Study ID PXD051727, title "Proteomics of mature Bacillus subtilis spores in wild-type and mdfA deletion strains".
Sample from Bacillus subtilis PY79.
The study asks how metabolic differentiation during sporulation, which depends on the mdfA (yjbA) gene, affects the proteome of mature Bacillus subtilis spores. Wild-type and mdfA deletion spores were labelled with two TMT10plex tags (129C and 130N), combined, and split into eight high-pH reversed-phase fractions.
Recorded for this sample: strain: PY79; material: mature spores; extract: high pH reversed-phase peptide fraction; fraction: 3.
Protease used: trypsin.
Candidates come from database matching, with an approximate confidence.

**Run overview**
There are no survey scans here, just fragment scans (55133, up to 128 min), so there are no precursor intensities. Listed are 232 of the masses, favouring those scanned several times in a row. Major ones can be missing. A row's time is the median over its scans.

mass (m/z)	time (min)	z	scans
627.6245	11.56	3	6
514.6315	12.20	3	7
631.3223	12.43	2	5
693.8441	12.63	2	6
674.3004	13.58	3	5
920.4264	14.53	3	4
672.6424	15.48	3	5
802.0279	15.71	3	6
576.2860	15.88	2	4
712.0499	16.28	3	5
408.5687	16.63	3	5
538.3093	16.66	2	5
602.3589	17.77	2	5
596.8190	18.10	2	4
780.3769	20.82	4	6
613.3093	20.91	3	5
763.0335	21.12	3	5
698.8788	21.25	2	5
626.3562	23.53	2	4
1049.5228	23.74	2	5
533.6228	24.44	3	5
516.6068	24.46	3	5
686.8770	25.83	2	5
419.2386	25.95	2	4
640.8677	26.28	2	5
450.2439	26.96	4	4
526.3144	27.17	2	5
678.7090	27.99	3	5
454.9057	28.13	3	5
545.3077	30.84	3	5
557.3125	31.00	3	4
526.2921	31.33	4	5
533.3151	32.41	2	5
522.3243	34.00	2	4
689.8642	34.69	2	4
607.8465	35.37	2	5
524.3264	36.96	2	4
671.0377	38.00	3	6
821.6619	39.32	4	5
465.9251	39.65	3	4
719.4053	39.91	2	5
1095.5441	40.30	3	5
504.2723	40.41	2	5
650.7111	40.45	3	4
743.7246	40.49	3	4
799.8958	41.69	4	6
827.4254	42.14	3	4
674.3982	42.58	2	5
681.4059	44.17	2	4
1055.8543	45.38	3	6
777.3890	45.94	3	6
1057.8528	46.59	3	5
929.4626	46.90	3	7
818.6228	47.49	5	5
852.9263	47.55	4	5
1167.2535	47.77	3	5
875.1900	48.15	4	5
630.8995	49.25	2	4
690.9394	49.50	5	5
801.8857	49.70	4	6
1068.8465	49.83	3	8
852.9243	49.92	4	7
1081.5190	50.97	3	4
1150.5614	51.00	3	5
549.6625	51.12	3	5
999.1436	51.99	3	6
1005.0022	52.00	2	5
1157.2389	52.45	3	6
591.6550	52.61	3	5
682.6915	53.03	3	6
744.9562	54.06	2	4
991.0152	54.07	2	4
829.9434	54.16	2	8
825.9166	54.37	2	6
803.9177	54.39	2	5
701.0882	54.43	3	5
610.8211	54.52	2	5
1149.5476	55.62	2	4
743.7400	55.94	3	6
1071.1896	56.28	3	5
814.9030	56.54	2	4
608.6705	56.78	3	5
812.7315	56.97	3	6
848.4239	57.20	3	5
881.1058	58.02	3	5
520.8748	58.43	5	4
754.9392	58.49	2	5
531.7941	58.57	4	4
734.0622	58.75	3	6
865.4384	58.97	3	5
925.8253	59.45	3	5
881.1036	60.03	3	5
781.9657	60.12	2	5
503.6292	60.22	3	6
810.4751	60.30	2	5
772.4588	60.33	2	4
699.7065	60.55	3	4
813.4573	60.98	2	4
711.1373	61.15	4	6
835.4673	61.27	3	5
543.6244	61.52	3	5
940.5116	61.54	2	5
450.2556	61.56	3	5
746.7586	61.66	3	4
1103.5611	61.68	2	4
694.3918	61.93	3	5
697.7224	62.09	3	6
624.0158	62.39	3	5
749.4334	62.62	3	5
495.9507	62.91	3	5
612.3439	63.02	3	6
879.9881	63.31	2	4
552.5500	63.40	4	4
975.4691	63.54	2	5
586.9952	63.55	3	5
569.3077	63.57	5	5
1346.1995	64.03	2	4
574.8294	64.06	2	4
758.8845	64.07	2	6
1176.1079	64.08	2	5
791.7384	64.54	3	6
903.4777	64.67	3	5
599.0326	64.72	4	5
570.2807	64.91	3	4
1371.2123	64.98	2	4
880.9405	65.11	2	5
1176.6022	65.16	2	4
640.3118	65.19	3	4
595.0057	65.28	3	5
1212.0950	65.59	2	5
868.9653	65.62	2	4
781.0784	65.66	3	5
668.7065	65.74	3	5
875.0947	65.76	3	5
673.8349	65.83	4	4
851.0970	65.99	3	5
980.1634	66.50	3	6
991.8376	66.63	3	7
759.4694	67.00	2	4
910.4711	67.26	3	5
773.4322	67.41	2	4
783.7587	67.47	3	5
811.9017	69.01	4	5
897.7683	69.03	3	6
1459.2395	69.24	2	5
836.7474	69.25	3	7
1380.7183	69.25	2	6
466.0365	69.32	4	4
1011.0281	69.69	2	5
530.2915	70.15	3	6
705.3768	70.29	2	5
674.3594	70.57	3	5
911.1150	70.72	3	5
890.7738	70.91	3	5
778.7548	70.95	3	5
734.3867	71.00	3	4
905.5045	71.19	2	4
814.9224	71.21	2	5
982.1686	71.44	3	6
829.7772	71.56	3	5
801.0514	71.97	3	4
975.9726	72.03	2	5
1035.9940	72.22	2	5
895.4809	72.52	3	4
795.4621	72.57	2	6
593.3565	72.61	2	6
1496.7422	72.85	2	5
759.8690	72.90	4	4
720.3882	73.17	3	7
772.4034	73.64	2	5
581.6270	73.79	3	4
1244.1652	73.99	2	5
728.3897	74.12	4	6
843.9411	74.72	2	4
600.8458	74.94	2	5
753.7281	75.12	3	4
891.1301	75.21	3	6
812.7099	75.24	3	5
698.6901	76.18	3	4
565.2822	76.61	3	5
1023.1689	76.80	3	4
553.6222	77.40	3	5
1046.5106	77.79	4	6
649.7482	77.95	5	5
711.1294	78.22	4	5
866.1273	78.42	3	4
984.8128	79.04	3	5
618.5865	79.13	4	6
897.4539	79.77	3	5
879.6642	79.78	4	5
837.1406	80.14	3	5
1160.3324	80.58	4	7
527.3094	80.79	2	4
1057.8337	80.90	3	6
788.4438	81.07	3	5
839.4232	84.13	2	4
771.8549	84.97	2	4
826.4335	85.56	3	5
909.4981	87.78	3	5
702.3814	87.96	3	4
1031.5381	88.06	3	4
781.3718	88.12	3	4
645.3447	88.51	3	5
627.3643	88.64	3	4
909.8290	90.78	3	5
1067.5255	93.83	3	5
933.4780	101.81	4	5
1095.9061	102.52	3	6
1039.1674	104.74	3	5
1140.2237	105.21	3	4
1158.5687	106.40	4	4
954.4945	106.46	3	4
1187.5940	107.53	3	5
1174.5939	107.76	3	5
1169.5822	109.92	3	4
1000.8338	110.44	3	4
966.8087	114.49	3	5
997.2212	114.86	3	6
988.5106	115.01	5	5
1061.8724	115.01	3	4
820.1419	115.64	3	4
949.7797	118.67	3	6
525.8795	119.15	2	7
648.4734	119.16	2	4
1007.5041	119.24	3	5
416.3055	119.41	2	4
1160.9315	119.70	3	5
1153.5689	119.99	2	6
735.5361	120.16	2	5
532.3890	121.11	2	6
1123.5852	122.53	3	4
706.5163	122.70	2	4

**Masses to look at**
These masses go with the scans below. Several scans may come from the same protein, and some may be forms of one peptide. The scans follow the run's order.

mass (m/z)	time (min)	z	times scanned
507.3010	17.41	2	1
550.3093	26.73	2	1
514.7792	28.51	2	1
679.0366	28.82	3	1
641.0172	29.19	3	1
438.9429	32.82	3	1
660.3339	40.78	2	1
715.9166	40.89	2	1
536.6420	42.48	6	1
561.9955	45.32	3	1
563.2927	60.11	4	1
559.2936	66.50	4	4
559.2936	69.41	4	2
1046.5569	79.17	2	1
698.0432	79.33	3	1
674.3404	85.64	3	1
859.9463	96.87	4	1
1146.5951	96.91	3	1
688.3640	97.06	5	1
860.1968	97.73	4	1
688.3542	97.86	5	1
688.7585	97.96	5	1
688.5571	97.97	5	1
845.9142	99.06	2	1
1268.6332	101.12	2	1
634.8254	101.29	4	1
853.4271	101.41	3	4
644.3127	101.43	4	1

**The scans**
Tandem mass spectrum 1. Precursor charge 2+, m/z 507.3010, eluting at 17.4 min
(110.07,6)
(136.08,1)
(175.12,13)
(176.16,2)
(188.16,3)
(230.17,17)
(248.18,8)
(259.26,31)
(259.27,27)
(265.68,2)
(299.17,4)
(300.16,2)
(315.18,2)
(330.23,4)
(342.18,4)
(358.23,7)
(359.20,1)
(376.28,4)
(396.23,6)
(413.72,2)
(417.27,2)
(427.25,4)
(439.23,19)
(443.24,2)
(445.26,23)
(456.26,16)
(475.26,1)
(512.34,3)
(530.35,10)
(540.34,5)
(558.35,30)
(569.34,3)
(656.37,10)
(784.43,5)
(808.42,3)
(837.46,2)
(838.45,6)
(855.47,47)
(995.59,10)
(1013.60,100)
Fragment matches: 175.12 = y1, 230.17 = whole tag, 330.23 = a1, 342.18 = y3-NH3, 358.23 = b1, 359.20 = y3, 417.27 = a2, 427.25 = b2-H2O, 439.23 = y4-NH3, 445.26 = b2, 456.26 = y4, 530.35 = a3, 540.34 = b3-H2O, 558.35 = b3, 569.34 = y5, 656.37 = y6, 1013.60 = precursor
Suggested sequence: (+229.16)-QSIPPSR (prob. 99%)

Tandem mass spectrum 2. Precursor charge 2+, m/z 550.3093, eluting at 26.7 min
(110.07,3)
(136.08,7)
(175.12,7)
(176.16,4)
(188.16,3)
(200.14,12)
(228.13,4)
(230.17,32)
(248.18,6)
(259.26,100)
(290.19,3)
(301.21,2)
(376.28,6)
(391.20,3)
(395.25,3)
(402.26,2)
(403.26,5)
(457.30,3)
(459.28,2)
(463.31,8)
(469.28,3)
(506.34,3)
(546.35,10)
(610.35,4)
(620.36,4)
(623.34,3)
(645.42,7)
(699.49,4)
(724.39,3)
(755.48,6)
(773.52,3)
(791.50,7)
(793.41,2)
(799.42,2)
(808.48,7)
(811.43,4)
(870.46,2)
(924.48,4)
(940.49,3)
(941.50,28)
Fragment matches: 136.08 = Imm-Y, 175.12 = y1, 230.17 = whole tag, 301.21 = b1, 402.26 = b2, 459.28 = b3
Suggested sequence: (+229.16)-ATGYTSIR as its M+2 isotope (prob. 40%) / other (prob. 60%)

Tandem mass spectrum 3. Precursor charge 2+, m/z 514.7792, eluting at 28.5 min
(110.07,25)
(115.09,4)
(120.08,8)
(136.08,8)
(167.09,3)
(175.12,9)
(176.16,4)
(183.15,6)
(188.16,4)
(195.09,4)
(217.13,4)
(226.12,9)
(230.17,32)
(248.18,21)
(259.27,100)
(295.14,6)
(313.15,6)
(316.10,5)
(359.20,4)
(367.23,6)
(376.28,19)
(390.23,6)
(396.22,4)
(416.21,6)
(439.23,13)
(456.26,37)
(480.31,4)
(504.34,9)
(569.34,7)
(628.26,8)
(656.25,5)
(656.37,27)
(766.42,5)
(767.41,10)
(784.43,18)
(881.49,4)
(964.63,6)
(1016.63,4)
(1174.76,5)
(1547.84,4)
Against scan 1, this peptide measures about 14.96 Da heavier. Shared peaks include scan 1's y1, y3, y4, y5 and y6.
Fragment matches: 120.08 = Imm-F, 175.12 = y1, 217.13 = a2, 295.14 = int PQS-H2O, 313.15 = int PQS, 359.20 = y3, 439.23 = y4-NH3, 456.26 = y4, 569.34 = y5, 656.37 = y6, 766.42 = y7-H2O, 767.41 = b7, 784.43 = y7, 881.49 = y8
Suggested sequence: FPQSIPPSR (prob. 99%)

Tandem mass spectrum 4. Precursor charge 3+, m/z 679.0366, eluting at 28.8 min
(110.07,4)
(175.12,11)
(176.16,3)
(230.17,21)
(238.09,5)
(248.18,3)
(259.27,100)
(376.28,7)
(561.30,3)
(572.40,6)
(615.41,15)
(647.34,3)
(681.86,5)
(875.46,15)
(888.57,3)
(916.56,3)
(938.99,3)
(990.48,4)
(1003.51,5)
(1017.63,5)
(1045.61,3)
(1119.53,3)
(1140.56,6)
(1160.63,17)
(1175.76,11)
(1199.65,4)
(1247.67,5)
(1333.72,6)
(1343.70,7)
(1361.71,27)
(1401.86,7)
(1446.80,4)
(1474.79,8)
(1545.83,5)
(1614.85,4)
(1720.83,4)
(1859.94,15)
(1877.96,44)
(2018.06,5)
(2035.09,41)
Fragment matches: 175.12 = y1, 230.17 = whole tag, 561.30 = y5, 875.46 = y8, 888.57 = a4, 916.56 = b4, 990.48 = y9, 1045.61 = b5, 1119.53 = y10, 1160.63 = b6, 1247.67 = b7, 1333.72 = a8, 1343.70 = b8-H2O, 1361.71 = b8, 1446.80 = a9, 1474.79 = b9, 1545.83 = b10, 1614.85 = b11-H2O, 2035.09 = precursor
Suggested sequence: (+229.16)-NK(+229.16)SQEDSNLASVER (prob. 90%)

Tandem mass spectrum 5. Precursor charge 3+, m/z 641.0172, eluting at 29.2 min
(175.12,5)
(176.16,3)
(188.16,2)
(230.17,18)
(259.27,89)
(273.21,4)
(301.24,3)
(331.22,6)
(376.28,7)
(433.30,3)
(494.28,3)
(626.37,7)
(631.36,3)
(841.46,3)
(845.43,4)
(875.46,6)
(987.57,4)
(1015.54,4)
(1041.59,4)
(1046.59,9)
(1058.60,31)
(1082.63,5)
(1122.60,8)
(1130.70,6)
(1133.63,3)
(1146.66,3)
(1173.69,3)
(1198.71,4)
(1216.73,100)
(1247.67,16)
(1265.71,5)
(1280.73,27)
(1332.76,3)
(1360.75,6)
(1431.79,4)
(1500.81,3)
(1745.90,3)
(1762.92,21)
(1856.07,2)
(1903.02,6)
Relative to scan 4, the neutral mass is about 114.06 Da lighter. Shared peaks include scan 4's y1 and y8. Shifted by that mass: that scan's b6 to 1046.59 (b5 here), b7 to 1133.63 (b6 here), b8 to 1247.67 (b7 here), b9 to 1360.75 (b8 here), b10 to 1431.79 (b9 here).
Fragment matches: 175.12 = y1, 230.17 = whole tag, 875.46 = y8, 1046.59 = b5, 1133.63 = b6, 1247.67 = b7, 1332.76 = a8, 1360.75 = b8, 1431.79 = b9, 1500.81 = b10-H2O
Suggested sequence: (+229.16)-K(+229.16)SQEDSNLASVER (prob. 85%) / other (prob. 15%)

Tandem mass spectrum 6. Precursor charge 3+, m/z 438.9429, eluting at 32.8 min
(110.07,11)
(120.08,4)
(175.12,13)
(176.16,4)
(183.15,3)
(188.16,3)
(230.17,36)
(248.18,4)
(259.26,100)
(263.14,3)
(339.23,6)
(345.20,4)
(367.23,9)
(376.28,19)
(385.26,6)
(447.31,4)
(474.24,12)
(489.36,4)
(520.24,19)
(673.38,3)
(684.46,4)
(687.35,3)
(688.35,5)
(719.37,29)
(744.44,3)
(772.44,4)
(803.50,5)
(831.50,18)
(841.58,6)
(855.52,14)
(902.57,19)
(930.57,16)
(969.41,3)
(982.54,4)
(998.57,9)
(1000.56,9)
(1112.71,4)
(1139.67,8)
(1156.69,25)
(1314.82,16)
Fragment matches: 175.12 = y1, 230.17 = whole tag, 385.26 = y3, 474.24 = b2, 803.50 = a3, 831.50 = b3, 841.58 = y5, 902.57 = a4, 930.57 = b4, 1314.82 = precursor
Suggested sequence: (+229.16)-EN(+0.98)K(+229.16)VPLR (prob. 95%)

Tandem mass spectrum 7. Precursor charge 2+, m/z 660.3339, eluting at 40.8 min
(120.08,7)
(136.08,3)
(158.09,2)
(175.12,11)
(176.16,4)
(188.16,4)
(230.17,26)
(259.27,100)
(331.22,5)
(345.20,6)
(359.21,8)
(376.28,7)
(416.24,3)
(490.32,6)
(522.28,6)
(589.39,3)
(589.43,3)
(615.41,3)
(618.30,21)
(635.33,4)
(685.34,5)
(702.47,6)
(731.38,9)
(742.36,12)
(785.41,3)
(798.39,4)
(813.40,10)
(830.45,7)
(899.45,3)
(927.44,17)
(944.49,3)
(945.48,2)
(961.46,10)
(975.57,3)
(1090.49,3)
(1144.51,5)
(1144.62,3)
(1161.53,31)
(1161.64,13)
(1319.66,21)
Fragment matches: 120.08 = Imm-F, 136.08 = Imm-Y, 158.09 = y1-NH3, 175.12 = y1, 230.17 = whole tag, 331.22 = a1, 359.21 = b1, 522.28 = b2, 618.30 = y6-NH3, 635.33 = y6, 685.34 = b3, 742.36 = b4, 785.41 = a5, 798.39 = y7, 813.40 = b5, 899.45 = a6, 927.44 = b6, 961.46 = y8, 1319.66 = precursor
Suggested sequence: (+229.16)-EYYGANFAR (prob. 99%)

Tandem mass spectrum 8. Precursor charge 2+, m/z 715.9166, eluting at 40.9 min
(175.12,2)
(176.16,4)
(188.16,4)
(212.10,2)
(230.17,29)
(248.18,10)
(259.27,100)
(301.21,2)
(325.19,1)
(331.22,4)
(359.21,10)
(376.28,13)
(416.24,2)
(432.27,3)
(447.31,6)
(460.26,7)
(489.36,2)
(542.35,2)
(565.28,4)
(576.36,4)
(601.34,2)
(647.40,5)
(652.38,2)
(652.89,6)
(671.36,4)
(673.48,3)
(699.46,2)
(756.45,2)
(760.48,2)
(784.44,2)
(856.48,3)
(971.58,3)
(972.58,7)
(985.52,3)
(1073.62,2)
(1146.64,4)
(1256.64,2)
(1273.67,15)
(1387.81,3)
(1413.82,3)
Fragment matches: 230.17 = whole tag, 325.19 = int PNL, 331.22 = a1, 359.21 = b1, 376.28 = y1, 432.27 = a2, 447.31 = y2, 460.26 = b2, 576.36 = y3, 647.40 = y4, 671.36 = b4, 756.45 = a5, 760.48 = y5, 784.44 = b5, 971.58 = y7
Suggested sequence: (+229.16)-ETPNLAEAK(+229.16) (prob. 99%)

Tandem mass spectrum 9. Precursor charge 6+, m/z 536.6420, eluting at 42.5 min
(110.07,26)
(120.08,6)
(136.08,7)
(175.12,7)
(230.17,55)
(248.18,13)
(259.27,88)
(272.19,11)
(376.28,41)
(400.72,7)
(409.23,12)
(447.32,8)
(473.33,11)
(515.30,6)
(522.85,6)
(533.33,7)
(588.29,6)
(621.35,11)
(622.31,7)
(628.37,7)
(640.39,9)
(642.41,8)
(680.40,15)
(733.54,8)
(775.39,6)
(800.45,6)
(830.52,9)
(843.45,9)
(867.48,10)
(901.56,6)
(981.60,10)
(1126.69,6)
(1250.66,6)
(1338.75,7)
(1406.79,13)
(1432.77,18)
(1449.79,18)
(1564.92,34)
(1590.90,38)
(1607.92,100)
Fragment matches: none
Suggested sequence: unknown

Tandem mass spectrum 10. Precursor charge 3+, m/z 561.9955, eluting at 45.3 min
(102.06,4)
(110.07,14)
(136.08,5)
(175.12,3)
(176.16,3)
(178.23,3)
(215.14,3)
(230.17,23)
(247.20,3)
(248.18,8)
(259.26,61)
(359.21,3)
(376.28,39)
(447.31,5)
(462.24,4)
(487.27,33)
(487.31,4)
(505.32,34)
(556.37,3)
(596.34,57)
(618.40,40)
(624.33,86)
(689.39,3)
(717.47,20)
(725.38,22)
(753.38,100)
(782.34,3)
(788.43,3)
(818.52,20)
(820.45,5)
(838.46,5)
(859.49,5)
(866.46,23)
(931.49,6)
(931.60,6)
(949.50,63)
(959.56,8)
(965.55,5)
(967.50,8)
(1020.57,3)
Fragment matches: 102.06 = Imm-E, 110.07 = Imm-H, 215.14 = int LT, 230.17 = whole tag, 359.21 = b1, 376.28 = y1, 487.27 = b3, 487.31 = y2-H2O, 505.32 = y2, 596.34 = a4, 618.40 = y3, 624.33 = b4, 717.47 = y4, 725.38 = a5, 753.38 = b5, 818.52 = y5, 838.46 = a6, 866.46 = b6, 931.60 = y6, 949.50 = b7-H2O, 967.50 = b7
Suggested sequence: (+229.16)-EAGHELTVIEK(+229.16) (prob. 99%)

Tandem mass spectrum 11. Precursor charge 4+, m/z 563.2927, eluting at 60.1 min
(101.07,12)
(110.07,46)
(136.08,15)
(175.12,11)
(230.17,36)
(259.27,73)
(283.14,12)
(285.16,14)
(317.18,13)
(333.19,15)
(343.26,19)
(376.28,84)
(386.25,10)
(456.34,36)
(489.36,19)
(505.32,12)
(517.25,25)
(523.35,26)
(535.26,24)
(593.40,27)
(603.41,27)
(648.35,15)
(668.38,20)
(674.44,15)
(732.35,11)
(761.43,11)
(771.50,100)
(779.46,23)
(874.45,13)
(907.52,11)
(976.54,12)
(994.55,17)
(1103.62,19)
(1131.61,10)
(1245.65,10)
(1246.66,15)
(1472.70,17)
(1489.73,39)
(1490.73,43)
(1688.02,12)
Fragment matches: 101.07 = Imm-Q, 110.07 = Imm-H, 175.12 = y1, 230.17 = whole tag, 333.19 = y3, 343.26 = b1, 456.34 = b2, 517.25 = y4-H2O, 535.26 = y4, 593.40 = b3, 648.35 = y5, 761.43 = y6, 779.46 = b5, 907.52 = b6, 976.54 = b7-H2O, 994.55 = b7, 1103.62 = a8, 1131.61 = b8, 1245.65 = b9, 1246.66 = b9 isotope, 1472.70 = b11-NH3, 1489.73 = b11, 1490.73 = b11 isotope
Suggested sequence: (+229.16)-IIHADQSHNEDLLW(+15.99)ASR (prob. 90%)

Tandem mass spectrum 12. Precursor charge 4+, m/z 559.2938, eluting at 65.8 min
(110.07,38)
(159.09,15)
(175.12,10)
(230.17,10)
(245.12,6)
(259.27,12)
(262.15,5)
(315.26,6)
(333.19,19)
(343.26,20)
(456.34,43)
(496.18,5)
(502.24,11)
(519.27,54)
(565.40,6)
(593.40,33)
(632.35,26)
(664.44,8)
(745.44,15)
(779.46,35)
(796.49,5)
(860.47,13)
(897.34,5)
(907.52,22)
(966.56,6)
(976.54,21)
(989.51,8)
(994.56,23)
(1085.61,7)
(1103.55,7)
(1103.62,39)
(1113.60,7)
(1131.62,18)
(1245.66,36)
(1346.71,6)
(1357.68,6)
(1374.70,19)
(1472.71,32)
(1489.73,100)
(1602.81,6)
Compared with scan 11, this peptide measures about 16.00 Da lighter. Shared peaks include that scan's b5, b6, b7, b8, b9, b11, y1 and y3. Shifted by that mass: scan 11's y4 to 519.27, y5 to 632.35, y6 to 745.44.
Fragment matches: 110.07 = Imm-H, 159.09 = Imm-W, 175.12 = y1, 230.17 = whole tag, 245.12 = y2-NH3, 262.15 = y2, 315.26 = a1, 333.19 = y3, 343.26 = b1, 456.34 = b2, 496.18 = int HNED, 502.24 = y4-NH3, 519.27 = y4, 565.40 = a3, 593.40 = b3, 632.35 = y5, 664.44 = b4, 745.44 = y6, 779.46 = b5, 860.47 = y7, 907.52 = b6, 966.56 = a7, 976.54 = b7-H2O, 989.51 = y8, 994.56 = b7, 1103.55 = y9, 1103.62 = a8, 1113.60 = b8-H2O, 1131.62 = b8, 1245.66 = b9, 1346.71 = a10, 1357.68 = b10-NH3, 1374.70 = b10, 1472.71 = b11-NH3, 1489.73 = b11, 1602.81 = b12
Suggested sequence: (+229.16)-IIHADQSHNEDLLWASR (prob. 99%)

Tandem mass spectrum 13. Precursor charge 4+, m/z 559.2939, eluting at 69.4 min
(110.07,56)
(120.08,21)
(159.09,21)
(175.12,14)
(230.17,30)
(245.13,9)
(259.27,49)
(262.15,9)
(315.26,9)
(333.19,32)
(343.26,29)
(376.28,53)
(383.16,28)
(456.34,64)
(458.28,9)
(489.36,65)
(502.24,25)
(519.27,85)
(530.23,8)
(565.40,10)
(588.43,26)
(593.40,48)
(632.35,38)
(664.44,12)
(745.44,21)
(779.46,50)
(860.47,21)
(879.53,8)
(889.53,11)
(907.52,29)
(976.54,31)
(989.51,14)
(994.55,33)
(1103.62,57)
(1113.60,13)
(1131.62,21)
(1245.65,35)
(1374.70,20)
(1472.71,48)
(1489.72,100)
Same precursor as scan 12, but 4 min later. Recurring here: that scan's y1, y2, y3, y4, y5, y6, y7 and y8.
Fragment matches: 110.07 = Imm-H, 159.09 = Imm-W, 175.12 = y1, 230.17 = whole tag, 245.13 = y2-NH3, 262.15 = y2, 315.26 = a1, 333.19 = y3, 343.26 = b1, 456.34 = b2, 519.27 = y4, 565.40 = a3, 593.40 = b3, 632.35 = y5, 664.44 = b4, 745.44 = y6, 779.46 = b5, 860.47 = y7, 879.53 = a6, 907.52 = b6, 976.54 = b7-H2O, 989.51 = y8, 994.55 = b7, 1103.62 = a8, 1113.60 = b8-H2O, 1131.62 = b8, 1245.65 = b9, 1374.70 = b10, 1472.71 = b11-NH3, 1489.72 = b11
Suggested sequence: (+229.16)-IIHADQSHNEDLLWASR (prob. 99%)

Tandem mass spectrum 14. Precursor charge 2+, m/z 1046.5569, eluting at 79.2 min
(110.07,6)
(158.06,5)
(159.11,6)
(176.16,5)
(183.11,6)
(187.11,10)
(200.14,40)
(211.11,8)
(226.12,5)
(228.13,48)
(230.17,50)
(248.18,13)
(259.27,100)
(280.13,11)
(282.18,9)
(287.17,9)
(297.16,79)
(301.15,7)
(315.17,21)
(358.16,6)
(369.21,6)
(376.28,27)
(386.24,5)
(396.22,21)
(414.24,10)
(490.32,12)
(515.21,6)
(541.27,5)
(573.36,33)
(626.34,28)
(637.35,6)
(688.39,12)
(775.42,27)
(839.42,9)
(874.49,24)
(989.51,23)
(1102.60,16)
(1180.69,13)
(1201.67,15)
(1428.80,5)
Fragment matches: 200.14 = a2, 211.11 = b2-NH3, 228.13 = b2, 230.17 = whole tag, 287.17 = a3, 297.16 = b3-H2O, 301.15 = int VSGG, 315.17 = b3, 376.28 = y1, 386.24 = a4, 396.22 = b4-H2O, 414.24 = b4, 490.32 = y2, 573.36 = y3-CH4SO, 637.35 = y3, 688.39 = y4-CH4SO, 775.42 = y5-CH4SO, 839.42 = y5, 874.49 = y6-CH4SO, 989.51 = y7-CH4SO, 1102.60 = y8-CH4SO, 1201.67 = y9-CH4SO, 1428.80 = y12-CH4SO
Suggested sequence: NLSVVSGGIVIDVSDM(+15.99)NK(+229.16) (prob. 90%)

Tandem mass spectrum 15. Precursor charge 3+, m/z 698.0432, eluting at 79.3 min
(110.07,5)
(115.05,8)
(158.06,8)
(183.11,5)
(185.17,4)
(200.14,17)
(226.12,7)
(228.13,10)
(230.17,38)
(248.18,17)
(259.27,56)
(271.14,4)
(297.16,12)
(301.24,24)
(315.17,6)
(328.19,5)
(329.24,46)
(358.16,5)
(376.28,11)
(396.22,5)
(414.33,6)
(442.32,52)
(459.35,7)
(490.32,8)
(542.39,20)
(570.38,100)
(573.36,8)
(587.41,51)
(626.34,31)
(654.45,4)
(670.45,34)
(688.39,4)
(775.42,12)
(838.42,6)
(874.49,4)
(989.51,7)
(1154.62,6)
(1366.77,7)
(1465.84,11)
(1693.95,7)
The same neutral mass as scan 14, in a different charge state and at about the same time. The peaks in common include that scan's b2, b3, y1 and y2.
Fragment matches: 200.14 = a2, 228.13 = b2, 230.17 = whole tag, 297.16 = b3-H2O, 315.17 = b3, 376.28 = y1, 396.22 = b4-H2O, 490.32 = y2, 573.36 = y3-CH4SO, 688.39 = y4-CH4SO, 775.42 = y5-CH4SO, 874.49 = y6-CH4SO, 989.51 = y7-CH4SO
Suggested sequence: NLSVVSGGIVIDVSDM(+15.99)NK(+229.16) (prob. 85%) / other (prob. 15%)

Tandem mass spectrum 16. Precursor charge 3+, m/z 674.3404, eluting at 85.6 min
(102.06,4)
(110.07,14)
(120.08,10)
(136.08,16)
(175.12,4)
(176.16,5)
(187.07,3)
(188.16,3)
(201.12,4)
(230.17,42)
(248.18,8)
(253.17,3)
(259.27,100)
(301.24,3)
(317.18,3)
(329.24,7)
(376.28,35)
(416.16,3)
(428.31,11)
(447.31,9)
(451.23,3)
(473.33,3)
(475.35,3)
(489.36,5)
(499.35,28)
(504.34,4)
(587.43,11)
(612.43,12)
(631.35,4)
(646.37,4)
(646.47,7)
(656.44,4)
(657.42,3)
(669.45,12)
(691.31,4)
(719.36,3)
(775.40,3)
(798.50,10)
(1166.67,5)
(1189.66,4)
Fragment matches: none
Suggested sequence: unknown

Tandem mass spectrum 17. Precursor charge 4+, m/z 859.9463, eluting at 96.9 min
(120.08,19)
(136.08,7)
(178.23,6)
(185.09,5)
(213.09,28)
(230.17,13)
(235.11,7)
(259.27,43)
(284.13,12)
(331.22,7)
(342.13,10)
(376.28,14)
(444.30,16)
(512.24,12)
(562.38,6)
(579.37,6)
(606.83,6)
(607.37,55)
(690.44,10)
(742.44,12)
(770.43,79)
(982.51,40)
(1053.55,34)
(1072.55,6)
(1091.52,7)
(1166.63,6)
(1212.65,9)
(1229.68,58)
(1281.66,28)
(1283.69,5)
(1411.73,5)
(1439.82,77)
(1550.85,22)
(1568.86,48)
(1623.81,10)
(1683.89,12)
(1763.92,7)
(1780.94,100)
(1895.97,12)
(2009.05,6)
Fragment matches: 120.08 = Imm-F, 136.08 = Imm-Y, 185.09 = int PD-CO, 213.09 = int PD, 230.17 = whole tag, 284.13 = int PDA, 331.22 = b1, 342.13 = int PDE, 376.28 = y1, 444.30 = b2, 512.24 = int PDAID, 562.38 = y3, 579.37 = a3, 606.83 = y9-NH3 2+, 607.37 = b3, 690.44 = y4, 742.44 = a4, 770.43 = b4, 982.51 = b6, 1053.55 = b7, 1166.63 = b8, 1212.65 = y9-NH3, 1229.68 = y9, 1281.66 = b9, 1439.82 = y11, 1550.85 = y12-H2O, 1568.86 = y12, 1683.89 = y13, 1763.92 = y14-NH3, 1780.94 = y14, 1895.97 = y15, 2009.05 = y16
Suggested sequence: (+229.16)-TLYYPDAIDFLDPDEPIPGRNDQSVK(+229.16) (prob. 99%)

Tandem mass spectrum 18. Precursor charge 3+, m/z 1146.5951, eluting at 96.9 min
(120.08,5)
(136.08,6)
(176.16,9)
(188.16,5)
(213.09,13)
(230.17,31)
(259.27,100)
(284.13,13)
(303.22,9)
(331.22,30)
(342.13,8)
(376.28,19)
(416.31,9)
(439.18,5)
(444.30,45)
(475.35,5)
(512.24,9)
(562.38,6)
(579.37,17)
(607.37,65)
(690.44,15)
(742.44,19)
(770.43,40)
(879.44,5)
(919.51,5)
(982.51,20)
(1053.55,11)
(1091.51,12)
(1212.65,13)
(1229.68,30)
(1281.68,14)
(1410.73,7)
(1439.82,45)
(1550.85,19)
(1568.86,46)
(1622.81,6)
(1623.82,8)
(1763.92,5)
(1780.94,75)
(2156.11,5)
Fragment matches: 120.08 = Imm-F, 136.08 = Imm-Y, 213.09 = int PD, 230.17 = whole tag, 284.13 = int PDA, 303.22 = a1, 331.22 = b1, 342.13 = int PDE, 376.28 = y1, 416.31 = a2, 439.18 = int PDEP, 444.30 = b2, 475.35 = y2, 512.24 = int PDAID, 562.38 = y3, 579.37 = a3, 607.37 = b3, 690.44 = y4, 742.44 = a4, 770.43 = b4, 919.51 = y6, 982.51 = b6, 1053.55 = b7, 1212.65 = y9-NH3, 1229.68 = y9, 1439.82 = y11, 1550.85 = y12-H2O, 1568.86 = y12, 1763.92 = y14-NH3, 1780.94 = y14, 2156.11 = y17
Suggested sequence: (+229.16)-TLYYPDAIDFLDPDEPIPGRNDQSVK(+229.16) as its M+1 isotope (prob. 99%)

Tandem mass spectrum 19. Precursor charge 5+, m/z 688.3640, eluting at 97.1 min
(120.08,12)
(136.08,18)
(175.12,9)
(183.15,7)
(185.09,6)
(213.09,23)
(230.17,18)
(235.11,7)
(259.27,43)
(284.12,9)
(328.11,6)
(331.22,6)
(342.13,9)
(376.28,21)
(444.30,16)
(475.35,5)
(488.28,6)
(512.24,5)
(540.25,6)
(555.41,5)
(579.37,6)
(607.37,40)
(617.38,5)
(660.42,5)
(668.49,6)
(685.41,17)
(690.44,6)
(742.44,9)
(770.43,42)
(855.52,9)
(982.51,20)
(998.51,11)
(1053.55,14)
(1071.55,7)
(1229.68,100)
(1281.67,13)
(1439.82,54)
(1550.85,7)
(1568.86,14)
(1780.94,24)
Fragment matches: 120.08 = Imm-F, 136.08 = Imm-Y, 185.09 = int PD-CO, 213.09 = int PD, 230.17 = whole tag, 284.12 = int PDA, 328.11 = int DPD, 331.22 = b1, 342.13 = int PDE, 376.28 = y1, 444.30 = b2, 475.35 = y2, 512.24 = int PDAID, 540.25 = int PGRND, 579.37 = a3, 607.37 = b3, 690.44 = y4, 742.44 = a4, 770.43 = b4, 982.51 = b6, 998.51 = y24 3+, 1053.55 = b7, 1229.68 = y9, 1281.67 = b9, 1439.82 = y11, 1550.85 = y12-H2O, 1568.86 = y12, 1780.94 = y14
Suggested sequence: (+229.16)-TLYYPDAIDFLDPDEPIPGRNDQSVK(+229.16) as its M+1 isotope (prob. 99%)

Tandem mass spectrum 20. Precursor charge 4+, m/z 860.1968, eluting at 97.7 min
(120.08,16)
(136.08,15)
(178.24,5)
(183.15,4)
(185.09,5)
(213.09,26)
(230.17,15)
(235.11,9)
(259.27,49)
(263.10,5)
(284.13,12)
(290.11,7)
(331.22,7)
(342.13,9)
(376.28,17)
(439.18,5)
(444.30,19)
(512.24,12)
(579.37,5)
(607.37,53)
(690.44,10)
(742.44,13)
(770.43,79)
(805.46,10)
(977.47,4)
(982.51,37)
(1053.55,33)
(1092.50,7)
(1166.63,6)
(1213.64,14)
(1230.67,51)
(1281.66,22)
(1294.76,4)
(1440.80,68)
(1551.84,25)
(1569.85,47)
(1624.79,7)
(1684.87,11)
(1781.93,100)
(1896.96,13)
Against scan 17, this peptide measures about 1.00 Da heavier. Recurring here: scan 17's b3, b4, b6, b7, b8, b9, y1 and y4. Moved by the same mass: scan 17's y9 to 1230.67, y11 to 1440.80, y12 to 1569.85, y13 to 1684.87, y14 to 1781.93.
Fragment matches: 120.08 = Imm-F, 136.08 = Imm-Y, 185.09 = int PD-CO, 213.09 = int PD, 230.17 = whole tag, 235.11 = int DF-CO, 263.10 = int DF, 284.13 = int PDA, 331.22 = b1, 342.13 = int PDE, 376.28 = y1, 439.18 = int PDEP, 444.30 = b2, 512.24 = int PDAID, 579.37 = a3, 607.37 = b3, 690.44 = y4, 742.44 = a4, 770.43 = b4, 805.46 = y5, 982.51 = b6, 1053.55 = b7, 1166.63 = b8, 1213.64 = y9-NH3, 1230.67 = y9, 1281.66 = b9, 1440.80 = y11, 1551.84 = y12-H2O, 1569.85 = y12, 1684.87 = y13, 1781.93 = y14, 1896.96 = y15
Suggested sequence: (+229.16)-TLYYPDAIDFLDPDEPIPGRN(+0.98)DQSVK(+229.16) (prob. 95%)

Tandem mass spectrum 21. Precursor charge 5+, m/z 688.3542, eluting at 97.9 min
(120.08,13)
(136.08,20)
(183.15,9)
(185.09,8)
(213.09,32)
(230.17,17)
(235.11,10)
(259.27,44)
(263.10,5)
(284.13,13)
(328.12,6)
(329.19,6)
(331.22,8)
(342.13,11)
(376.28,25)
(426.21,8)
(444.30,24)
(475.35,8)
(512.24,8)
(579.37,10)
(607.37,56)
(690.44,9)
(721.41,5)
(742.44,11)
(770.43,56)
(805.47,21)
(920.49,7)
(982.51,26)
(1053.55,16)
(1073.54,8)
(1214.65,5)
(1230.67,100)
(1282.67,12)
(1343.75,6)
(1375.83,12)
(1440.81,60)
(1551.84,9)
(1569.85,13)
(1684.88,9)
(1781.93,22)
Same neutral mass as scan 20, at another charge and at about the same time. Recurring here: scan 20's y1, y4, y5, y9, y11, y12, y13 and y14.
Fragment matches: 120.08 = Imm-F, 136.08 = Imm-Y, 185.09 = int PD-CO, 213.09 = int PD, 230.17 = whole tag, 235.11 = int DF-CO, 263.10 = int DF, 284.13 = int PDA, 328.12 = int DPD, 331.22 = b1, 342.13 = int PDE, 376.28 = y1, 426.21 = int PGRN(+0.98), 444.30 = b2, 475.35 = y2, 512.24 = int PDAID, 579.37 = a3, 607.37 = b3, 690.44 = y4, 742.44 = a4, 770.43 = b4, 805.47 = y5, 920.49 = y6, 982.51 = b6, 1053.55 = b7, 1230.67 = y9, 1343.75 = y10, 1440.81 = y11, 1551.84 = y12-H2O, 1569.85 = y12, 1684.88 = y13, 1781.93 = y14
Suggested sequence: (+229.16)-TLYYPDAIDFLDPDEPIPGRN(+0.98)DQSVK(+229.16) (prob. 99%)

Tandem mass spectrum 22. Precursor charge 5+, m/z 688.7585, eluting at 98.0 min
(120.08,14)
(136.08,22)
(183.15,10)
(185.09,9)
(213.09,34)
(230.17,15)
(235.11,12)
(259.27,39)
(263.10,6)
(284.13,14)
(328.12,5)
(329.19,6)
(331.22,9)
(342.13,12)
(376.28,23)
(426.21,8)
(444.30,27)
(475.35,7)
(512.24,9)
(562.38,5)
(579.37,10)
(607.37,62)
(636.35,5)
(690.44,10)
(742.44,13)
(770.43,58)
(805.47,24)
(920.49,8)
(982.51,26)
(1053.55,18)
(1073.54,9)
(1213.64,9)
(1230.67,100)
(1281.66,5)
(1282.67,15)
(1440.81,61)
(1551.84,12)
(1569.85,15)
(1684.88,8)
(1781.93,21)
Fragment matches: 120.08 = Imm-F, 136.08 = Imm-Y, 185.09 = int PD-CO, 213.09 = int PD, 230.17 = whole tag, 235.11 = int DF-CO, 263.10 = int DF, 284.13 = int PDA, 328.12 = int DPD, 331.22 = b1, 342.13 = int PDE, 376.28 = y1, 426.21 = int PGRN(+0.98), 444.30 = b2, 475.35 = y2, 512.24 = int PDAID, 562.38 = y3, 579.37 = a3, 607.37 = b3, 636.35 = int PIPGRN(+0.98), 690.44 = y4, 742.44 = a4, 770.43 = b4, 805.47 = y5, 920.49 = y6, 982.51 = b6, 1053.55 = b7, 1213.64 = y9-NH3, 1230.67 = y9, 1281.66 = b9, 1282.67 = b9 isotope, 1440.81 = y11, 1551.84 = y12-H2O, 1569.85 = y12, 1684.88 = y13, 1781.93 = y14
Suggested sequence: (+229.16)-TLYYPDAIDFLDPDEPIPGRN(+0.98)DQSVK(+229.16) as its M+2 isotope (prob. 90%)

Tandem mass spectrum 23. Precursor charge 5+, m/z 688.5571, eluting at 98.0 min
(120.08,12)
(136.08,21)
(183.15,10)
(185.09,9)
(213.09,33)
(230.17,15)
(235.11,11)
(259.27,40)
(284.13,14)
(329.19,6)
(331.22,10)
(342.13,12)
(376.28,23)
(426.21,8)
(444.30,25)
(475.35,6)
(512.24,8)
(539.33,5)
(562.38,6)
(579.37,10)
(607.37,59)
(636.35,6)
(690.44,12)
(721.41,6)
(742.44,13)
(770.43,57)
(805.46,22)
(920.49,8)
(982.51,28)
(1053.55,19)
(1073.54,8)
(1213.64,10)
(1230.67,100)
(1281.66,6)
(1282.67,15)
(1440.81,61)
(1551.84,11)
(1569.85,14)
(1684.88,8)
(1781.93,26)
Fragment matches: 120.08 = Imm-F, 136.08 = Imm-Y, 185.09 = int PD-CO, 213.09 = int PD, 230.17 = whole tag, 284.13 = int PDA, 331.22 = b1, 342.13 = int PDE, 376.28 = y1, 426.21 = int PGRN(+0.98), 444.30 = b2, 475.35 = y2, 512.24 = int PDAID, 562.38 = y3, 579.37 = a3, 607.37 = b3, 636.35 = int PIPGRN(+0.98), 690.44 = y4, 742.44 = a4, 770.43 = b4, 805.46 = y5, 920.49 = y6, 982.51 = b6, 1053.55 = b7, 1213.64 = y9-NH3, 1230.67 = y9, 1281.66 = b9, 1282.67 = b9 isotope, 1440.81 = y11, 1551.84 = y12-H2O, 1569.85 = y12, 1684.88 = y13, 1781.93 = y14
Suggested sequence: (+229.16)-TLYYPDAIDFLDPDEPIPGRN(+0.98)DQSVK(+229.16) as its M+1 isotope (prob. 90%)

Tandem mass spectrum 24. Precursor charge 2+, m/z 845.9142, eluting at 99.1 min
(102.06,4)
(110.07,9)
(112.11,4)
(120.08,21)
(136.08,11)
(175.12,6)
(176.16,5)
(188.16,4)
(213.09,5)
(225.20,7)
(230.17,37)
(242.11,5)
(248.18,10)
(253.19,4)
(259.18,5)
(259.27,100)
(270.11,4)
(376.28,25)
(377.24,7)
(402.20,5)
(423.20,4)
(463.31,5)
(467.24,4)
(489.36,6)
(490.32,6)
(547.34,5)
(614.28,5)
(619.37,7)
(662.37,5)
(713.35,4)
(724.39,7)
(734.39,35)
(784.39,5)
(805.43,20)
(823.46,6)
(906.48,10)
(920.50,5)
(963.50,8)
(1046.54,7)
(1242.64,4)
Fragment matches: 102.06 = Imm-E, 120.08 = Imm-F, 230.17 = whole tag, 377.24 = b1, 490.32 = b2, 619.37 = b3, 734.39 = b4, 805.43 = b5, 906.48 = b6, 963.50 = b7, 1046.54 = b8-H2O
Suggested sequence: (+229.16)-FLEDATGTEANFF (prob. 99%)

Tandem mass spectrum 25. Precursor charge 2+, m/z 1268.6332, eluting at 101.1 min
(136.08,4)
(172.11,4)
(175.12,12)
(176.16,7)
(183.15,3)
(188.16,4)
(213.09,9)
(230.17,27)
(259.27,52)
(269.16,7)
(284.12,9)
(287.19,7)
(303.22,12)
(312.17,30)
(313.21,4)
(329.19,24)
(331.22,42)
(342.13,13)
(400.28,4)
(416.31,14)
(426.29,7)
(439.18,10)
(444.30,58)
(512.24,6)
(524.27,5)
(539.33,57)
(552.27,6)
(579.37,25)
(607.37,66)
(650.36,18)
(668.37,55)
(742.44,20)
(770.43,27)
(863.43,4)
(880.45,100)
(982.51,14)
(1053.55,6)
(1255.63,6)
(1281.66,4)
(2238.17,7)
Compared with scan 17, this peptide measures about 900.50 Da lighter. The peaks in common include scan 17's b1, b2, b3, b4, b6, b7 and b9. Moved by the same mass: scan 17's y12 to 668.37 (y6 here), y14 to 880.45 (y8 here).
Fragment matches: 136.08 = Imm-Y, 175.12 = y1, 213.09 = int PD, 230.17 = whole tag, 284.12 = int PDA, 303.22 = a1, 312.17 = y3-NH3, 329.19 = y3, 331.22 = b1, 342.13 = int PDE, 416.31 = a2, 426.29 = b2-H2O, 439.18 = int PDEP, 444.30 = b2, 512.24 = int PDAID, 539.33 = y5, 552.27 = int PDEPI, 579.37 = a3, 607.37 = b3, 650.36 = y6-H2O, 668.37 = y6, 742.44 = a4, 770.43 = b4, 863.43 = y8-NH3, 880.45 = y8, 982.51 = b6, 1053.55 = b7, 1255.63 = y11, 1281.66 = b9
Suggested sequence: (+229.16)-TLYYPDAIDFLDPDEPIPGR (prob. 90%)

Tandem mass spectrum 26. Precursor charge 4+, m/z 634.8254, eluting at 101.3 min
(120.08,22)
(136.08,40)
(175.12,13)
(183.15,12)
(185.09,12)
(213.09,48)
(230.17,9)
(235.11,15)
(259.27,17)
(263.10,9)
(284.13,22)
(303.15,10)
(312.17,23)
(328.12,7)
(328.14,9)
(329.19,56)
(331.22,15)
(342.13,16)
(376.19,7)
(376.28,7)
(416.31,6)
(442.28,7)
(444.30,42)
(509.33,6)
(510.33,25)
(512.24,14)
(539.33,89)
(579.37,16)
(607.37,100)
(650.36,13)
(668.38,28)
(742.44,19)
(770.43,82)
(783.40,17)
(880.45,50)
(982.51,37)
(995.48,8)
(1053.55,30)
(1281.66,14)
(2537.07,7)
The same neutral mass as scan 25, in a different charge state and at about the same time. Shared peaks include scan 25's b6, b7, b9, y1, y3, y5, y6 and y8.
Fragment matches: 120.08 = Imm-F, 136.08 = Imm-Y, 175.12 = y1, 185.09 = int PD-CO, 213.09 = int PD, 230.17 = whole tag, 235.11 = int DF-CO, 263.10 = int DF, 284.13 = int PDA, 312.17 = y3-NH3, 328.12 = int DPD, 329.19 = y3, 331.22 = b1, 342.13 = int PDE, 376.19 = int IDF, 416.31 = a2, 442.28 = y4, 444.30 = b2, 512.24 = int PDAID, 539.33 = y5, 579.37 = a3, 607.37 = b3, 650.36 = y6-H2O, 668.38 = y6, 742.44 = a4, 770.43 = b4, 783.40 = y7, 880.45 = y8, 982.51 = b6, 995.48 = y9, 1053.55 = b7, 1281.66 = b9
Suggested sequence: (+229.16)-TLYYPDAIDFLDPDEPIPGR (prob. 99%)

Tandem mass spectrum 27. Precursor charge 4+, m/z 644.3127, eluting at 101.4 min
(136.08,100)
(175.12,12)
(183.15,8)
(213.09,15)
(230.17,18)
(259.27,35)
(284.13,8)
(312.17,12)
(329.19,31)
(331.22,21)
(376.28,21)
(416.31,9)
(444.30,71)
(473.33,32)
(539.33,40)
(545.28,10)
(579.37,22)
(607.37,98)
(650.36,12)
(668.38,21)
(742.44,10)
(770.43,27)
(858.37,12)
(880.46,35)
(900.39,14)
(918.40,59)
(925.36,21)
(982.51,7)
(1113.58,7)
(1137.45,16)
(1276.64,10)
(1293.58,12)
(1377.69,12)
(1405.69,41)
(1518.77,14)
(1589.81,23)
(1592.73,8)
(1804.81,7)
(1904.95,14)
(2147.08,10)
Relative to scan 26, this peptide measures about 37.95 Da heavier. The peaks in common include scan 26's b3, b4, b6, y1, y3, y5, y6 and y8.
Fragment matches: 136.08 = Imm-Y, 175.12 = y1, 213.09 = int PD, 230.17 = whole tag, 284.13 = int PDA, 312.17 = y3-NH3, 329.19 = y3, 331.22 = b1, 416.31 = a2, 444.30 = b2, 539.33 = y5, 579.37 = a3, 607.37 = b3, 650.36 = y6-H2O, 668.38 = y6, 742.44 = a4, 770.43 = b4, 880.46 = y8, 982.51 = b6, 1293.58 = y11, 1592.73 = y14, 1804.81 = y16
Suggested sequence: (+229.16)-TLYYPDAIDFLDPDEPIPGR and a calcium ion in place of two protons (+37.947 Da), position not fixed by the fragments (prob. 90%)

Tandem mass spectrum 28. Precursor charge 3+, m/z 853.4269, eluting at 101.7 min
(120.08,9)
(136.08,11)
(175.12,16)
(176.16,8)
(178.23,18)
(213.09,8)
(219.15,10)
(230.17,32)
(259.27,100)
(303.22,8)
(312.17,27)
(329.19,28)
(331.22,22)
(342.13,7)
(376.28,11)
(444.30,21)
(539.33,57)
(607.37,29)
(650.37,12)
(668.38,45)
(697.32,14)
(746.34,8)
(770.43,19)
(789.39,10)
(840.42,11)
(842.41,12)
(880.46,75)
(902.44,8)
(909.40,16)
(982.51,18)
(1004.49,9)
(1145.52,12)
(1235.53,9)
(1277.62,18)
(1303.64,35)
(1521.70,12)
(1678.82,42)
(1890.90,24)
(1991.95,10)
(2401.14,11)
Against scan 26, the neutral mass is about 21.99 Da heavier. Recurring here: that scan's b3, b4, b6, y1, y3, y5, y6 and y8.
Fragment matches: 120.08 = Imm-F, 136.08 = Imm-Y, 175.12 = y1, 213.09 = int PD, 230.17 = whole tag, 303.22 = a1, 312.17 = y3-NH3, 329.19 = y3, 331.22 = b1, 342.13 = int PDE, 444.30 = b2, 539.33 = y5, 607.37 = b3, 650.37 = y6-H2O, 668.38 = y6, 770.43 = b4, 880.46 = y8, 982.51 = b6, 1277.62 = y11, 1678.82 = b12, 1890.90 = b14
Suggested sequence: (+229.16)-TLYYPDAIDFLDPDEPIPGR plus a sodium ion in place of a proton (+21.982 Da), site not determined (prob. 90%)

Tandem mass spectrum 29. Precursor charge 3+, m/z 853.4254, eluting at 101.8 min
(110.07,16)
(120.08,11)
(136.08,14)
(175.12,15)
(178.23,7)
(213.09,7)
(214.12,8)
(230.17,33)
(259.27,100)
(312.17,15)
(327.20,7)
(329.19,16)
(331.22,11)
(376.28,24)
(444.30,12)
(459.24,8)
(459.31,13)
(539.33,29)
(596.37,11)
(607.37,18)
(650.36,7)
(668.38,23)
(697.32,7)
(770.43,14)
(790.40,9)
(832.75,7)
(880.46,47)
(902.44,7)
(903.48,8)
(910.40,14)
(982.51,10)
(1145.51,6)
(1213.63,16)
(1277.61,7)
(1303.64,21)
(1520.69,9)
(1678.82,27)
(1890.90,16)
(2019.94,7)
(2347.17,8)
The same precursor as scan 28 and at about the same time. A modification may sit on another residue here, which would move the fragments between the two sites. The peaks in common include scan 28's b6, b12, b14, y1, y3, y5, y6 and y8.
Fragment matches: 120.08 = Imm-F, 136.08 = Imm-Y, 175.12 = y1, 213.09 = int PD, 230.17 = whole tag, 312.17 = y3-NH3, 329.19 = y3, 331.22 = b1, 444.30 = b2, 539.33 = y5, 607.37 = b3, 650.36 = y6-H2O, 668.38 = y6, 770.43 = b4, 880.46 = y8, 982.51 = b6, 1303.64 = b9, 1678.82 = b12, 1890.90 = b14, 2019.94 = b15
Suggested sequence: (+229.16)-TLYYPDAIDFLDPDEPIPGR with a sodium ion in place of a proton (+21.982 Da) (unlocalised) (prob. 90%)

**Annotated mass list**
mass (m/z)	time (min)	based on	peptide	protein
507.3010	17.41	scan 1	(+229.16)-QSIPPSR	yvdP
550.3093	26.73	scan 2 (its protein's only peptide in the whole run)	(+229.16)-ATGYTSIR as its M+2 isotope (only a guess)	yfkM, if the peptide is right (rests on one peptide)
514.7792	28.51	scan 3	FPQSIPPSR	yvdP
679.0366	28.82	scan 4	(+229.16)-NK(+229.16)SQEDSNLASVER	yvdP
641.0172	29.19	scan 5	(+229.16)-K(+229.16)SQEDSNLASVER	yvdP
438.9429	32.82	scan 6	(+229.16)-EN(+0.98)K(+229.16)VPLR	yvdP
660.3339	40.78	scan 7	(+229.16)-EYYGANFAR	yvdP
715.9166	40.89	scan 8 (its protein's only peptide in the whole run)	(+229.16)-ETPNLAEAK(+229.16)	ogt (rests on one peptide)
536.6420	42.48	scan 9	unlabelled	-
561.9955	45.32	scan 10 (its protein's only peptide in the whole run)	(+229.16)-EAGHELTVIEK(+229.16)	yfkM (rests on one peptide)
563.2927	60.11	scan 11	(+229.16)-IIHADQSHNEDLLW(+15.99)ASR	yvdP
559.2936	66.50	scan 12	(+229.16)-IIHADQSHNEDLLWASR	yvdP
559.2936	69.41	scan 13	(+229.16)-IIHADQSHNEDLLWASR	yvdP
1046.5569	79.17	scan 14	NLSVVSGGIVIDVSDM(+15.99)NK(+229.16)	yvdP
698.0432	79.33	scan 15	NLSVVSGGIVIDVSDM(+15.99)NK(+229.16)	yvdP
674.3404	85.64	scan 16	unlabelled	-
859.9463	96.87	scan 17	(+229.16)-TLYYPDAIDFLDPDEPIPGRNDQSVK(+229.16)	yvdP
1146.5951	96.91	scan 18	(+229.16)-TLYYPDAIDFLDPDEPIPGRNDQSVK(+229.16) as its M+1 isotope	yvdP
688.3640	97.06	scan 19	(+229.16)-TLYYPDAIDFLDPDEPIPGRNDQSVK(+229.16) as its M+1 isotope	yvdP
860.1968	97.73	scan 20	(+229.16)-TLYYPDAIDFLDPDEPIPGRN(+0.98)DQSVK(+229.16)	yvdP
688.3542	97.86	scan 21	(+229.16)-TLYYPDAIDFLDPDEPIPGRN(+0.98)DQSVK(+229.16)	yvdP
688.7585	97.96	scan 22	(+229.16)-TLYYPDAIDFLDPDEPIPGRN(+0.98)DQSVK(+229.16) as its M+2 isotope	yvdP
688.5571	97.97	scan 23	(+229.16)-TLYYPDAIDFLDPDEPIPGRN(+0.98)DQSVK(+229.16) as its M+1 isotope	yvdP
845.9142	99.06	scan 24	(+229.16)-FLEDATGTEANFF	yvdP
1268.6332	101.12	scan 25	(+229.16)-TLYYPDAIDFLDPDEPIPGR	yvdP
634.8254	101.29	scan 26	(+229.16)-TLYYPDAIDFLDPDEPIPGR	yvdP
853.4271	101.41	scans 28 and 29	(+229.16)-TLYYPDAIDFLDPDEPIPGR and a sodium ion in place of a proton (+21.982 Da), position not fixed by the fragments	yvdP
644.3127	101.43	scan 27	(+229.16)-TLYYPDAIDFLDPDEPIPGR with a calcium ion in place of two protons (+37.947 Da) (unlocalised)	yvdP

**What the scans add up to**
- Scans 1, 3, 4, 5, 6, 7, 11, 12, 13, 14, 15, 17, 18, 19, 20, 21, 22, 23, 24, 25, 26, 27, 28 and 29: 11 peptides of Uncharacterized FAD-linked oxidoreductase YvdP (yvdP, O06997). These scans cover residues 54-60, 71-88, 165-181, 282-307, 328-340, 375-388, 415-423 and 439-447 of its 447 residues.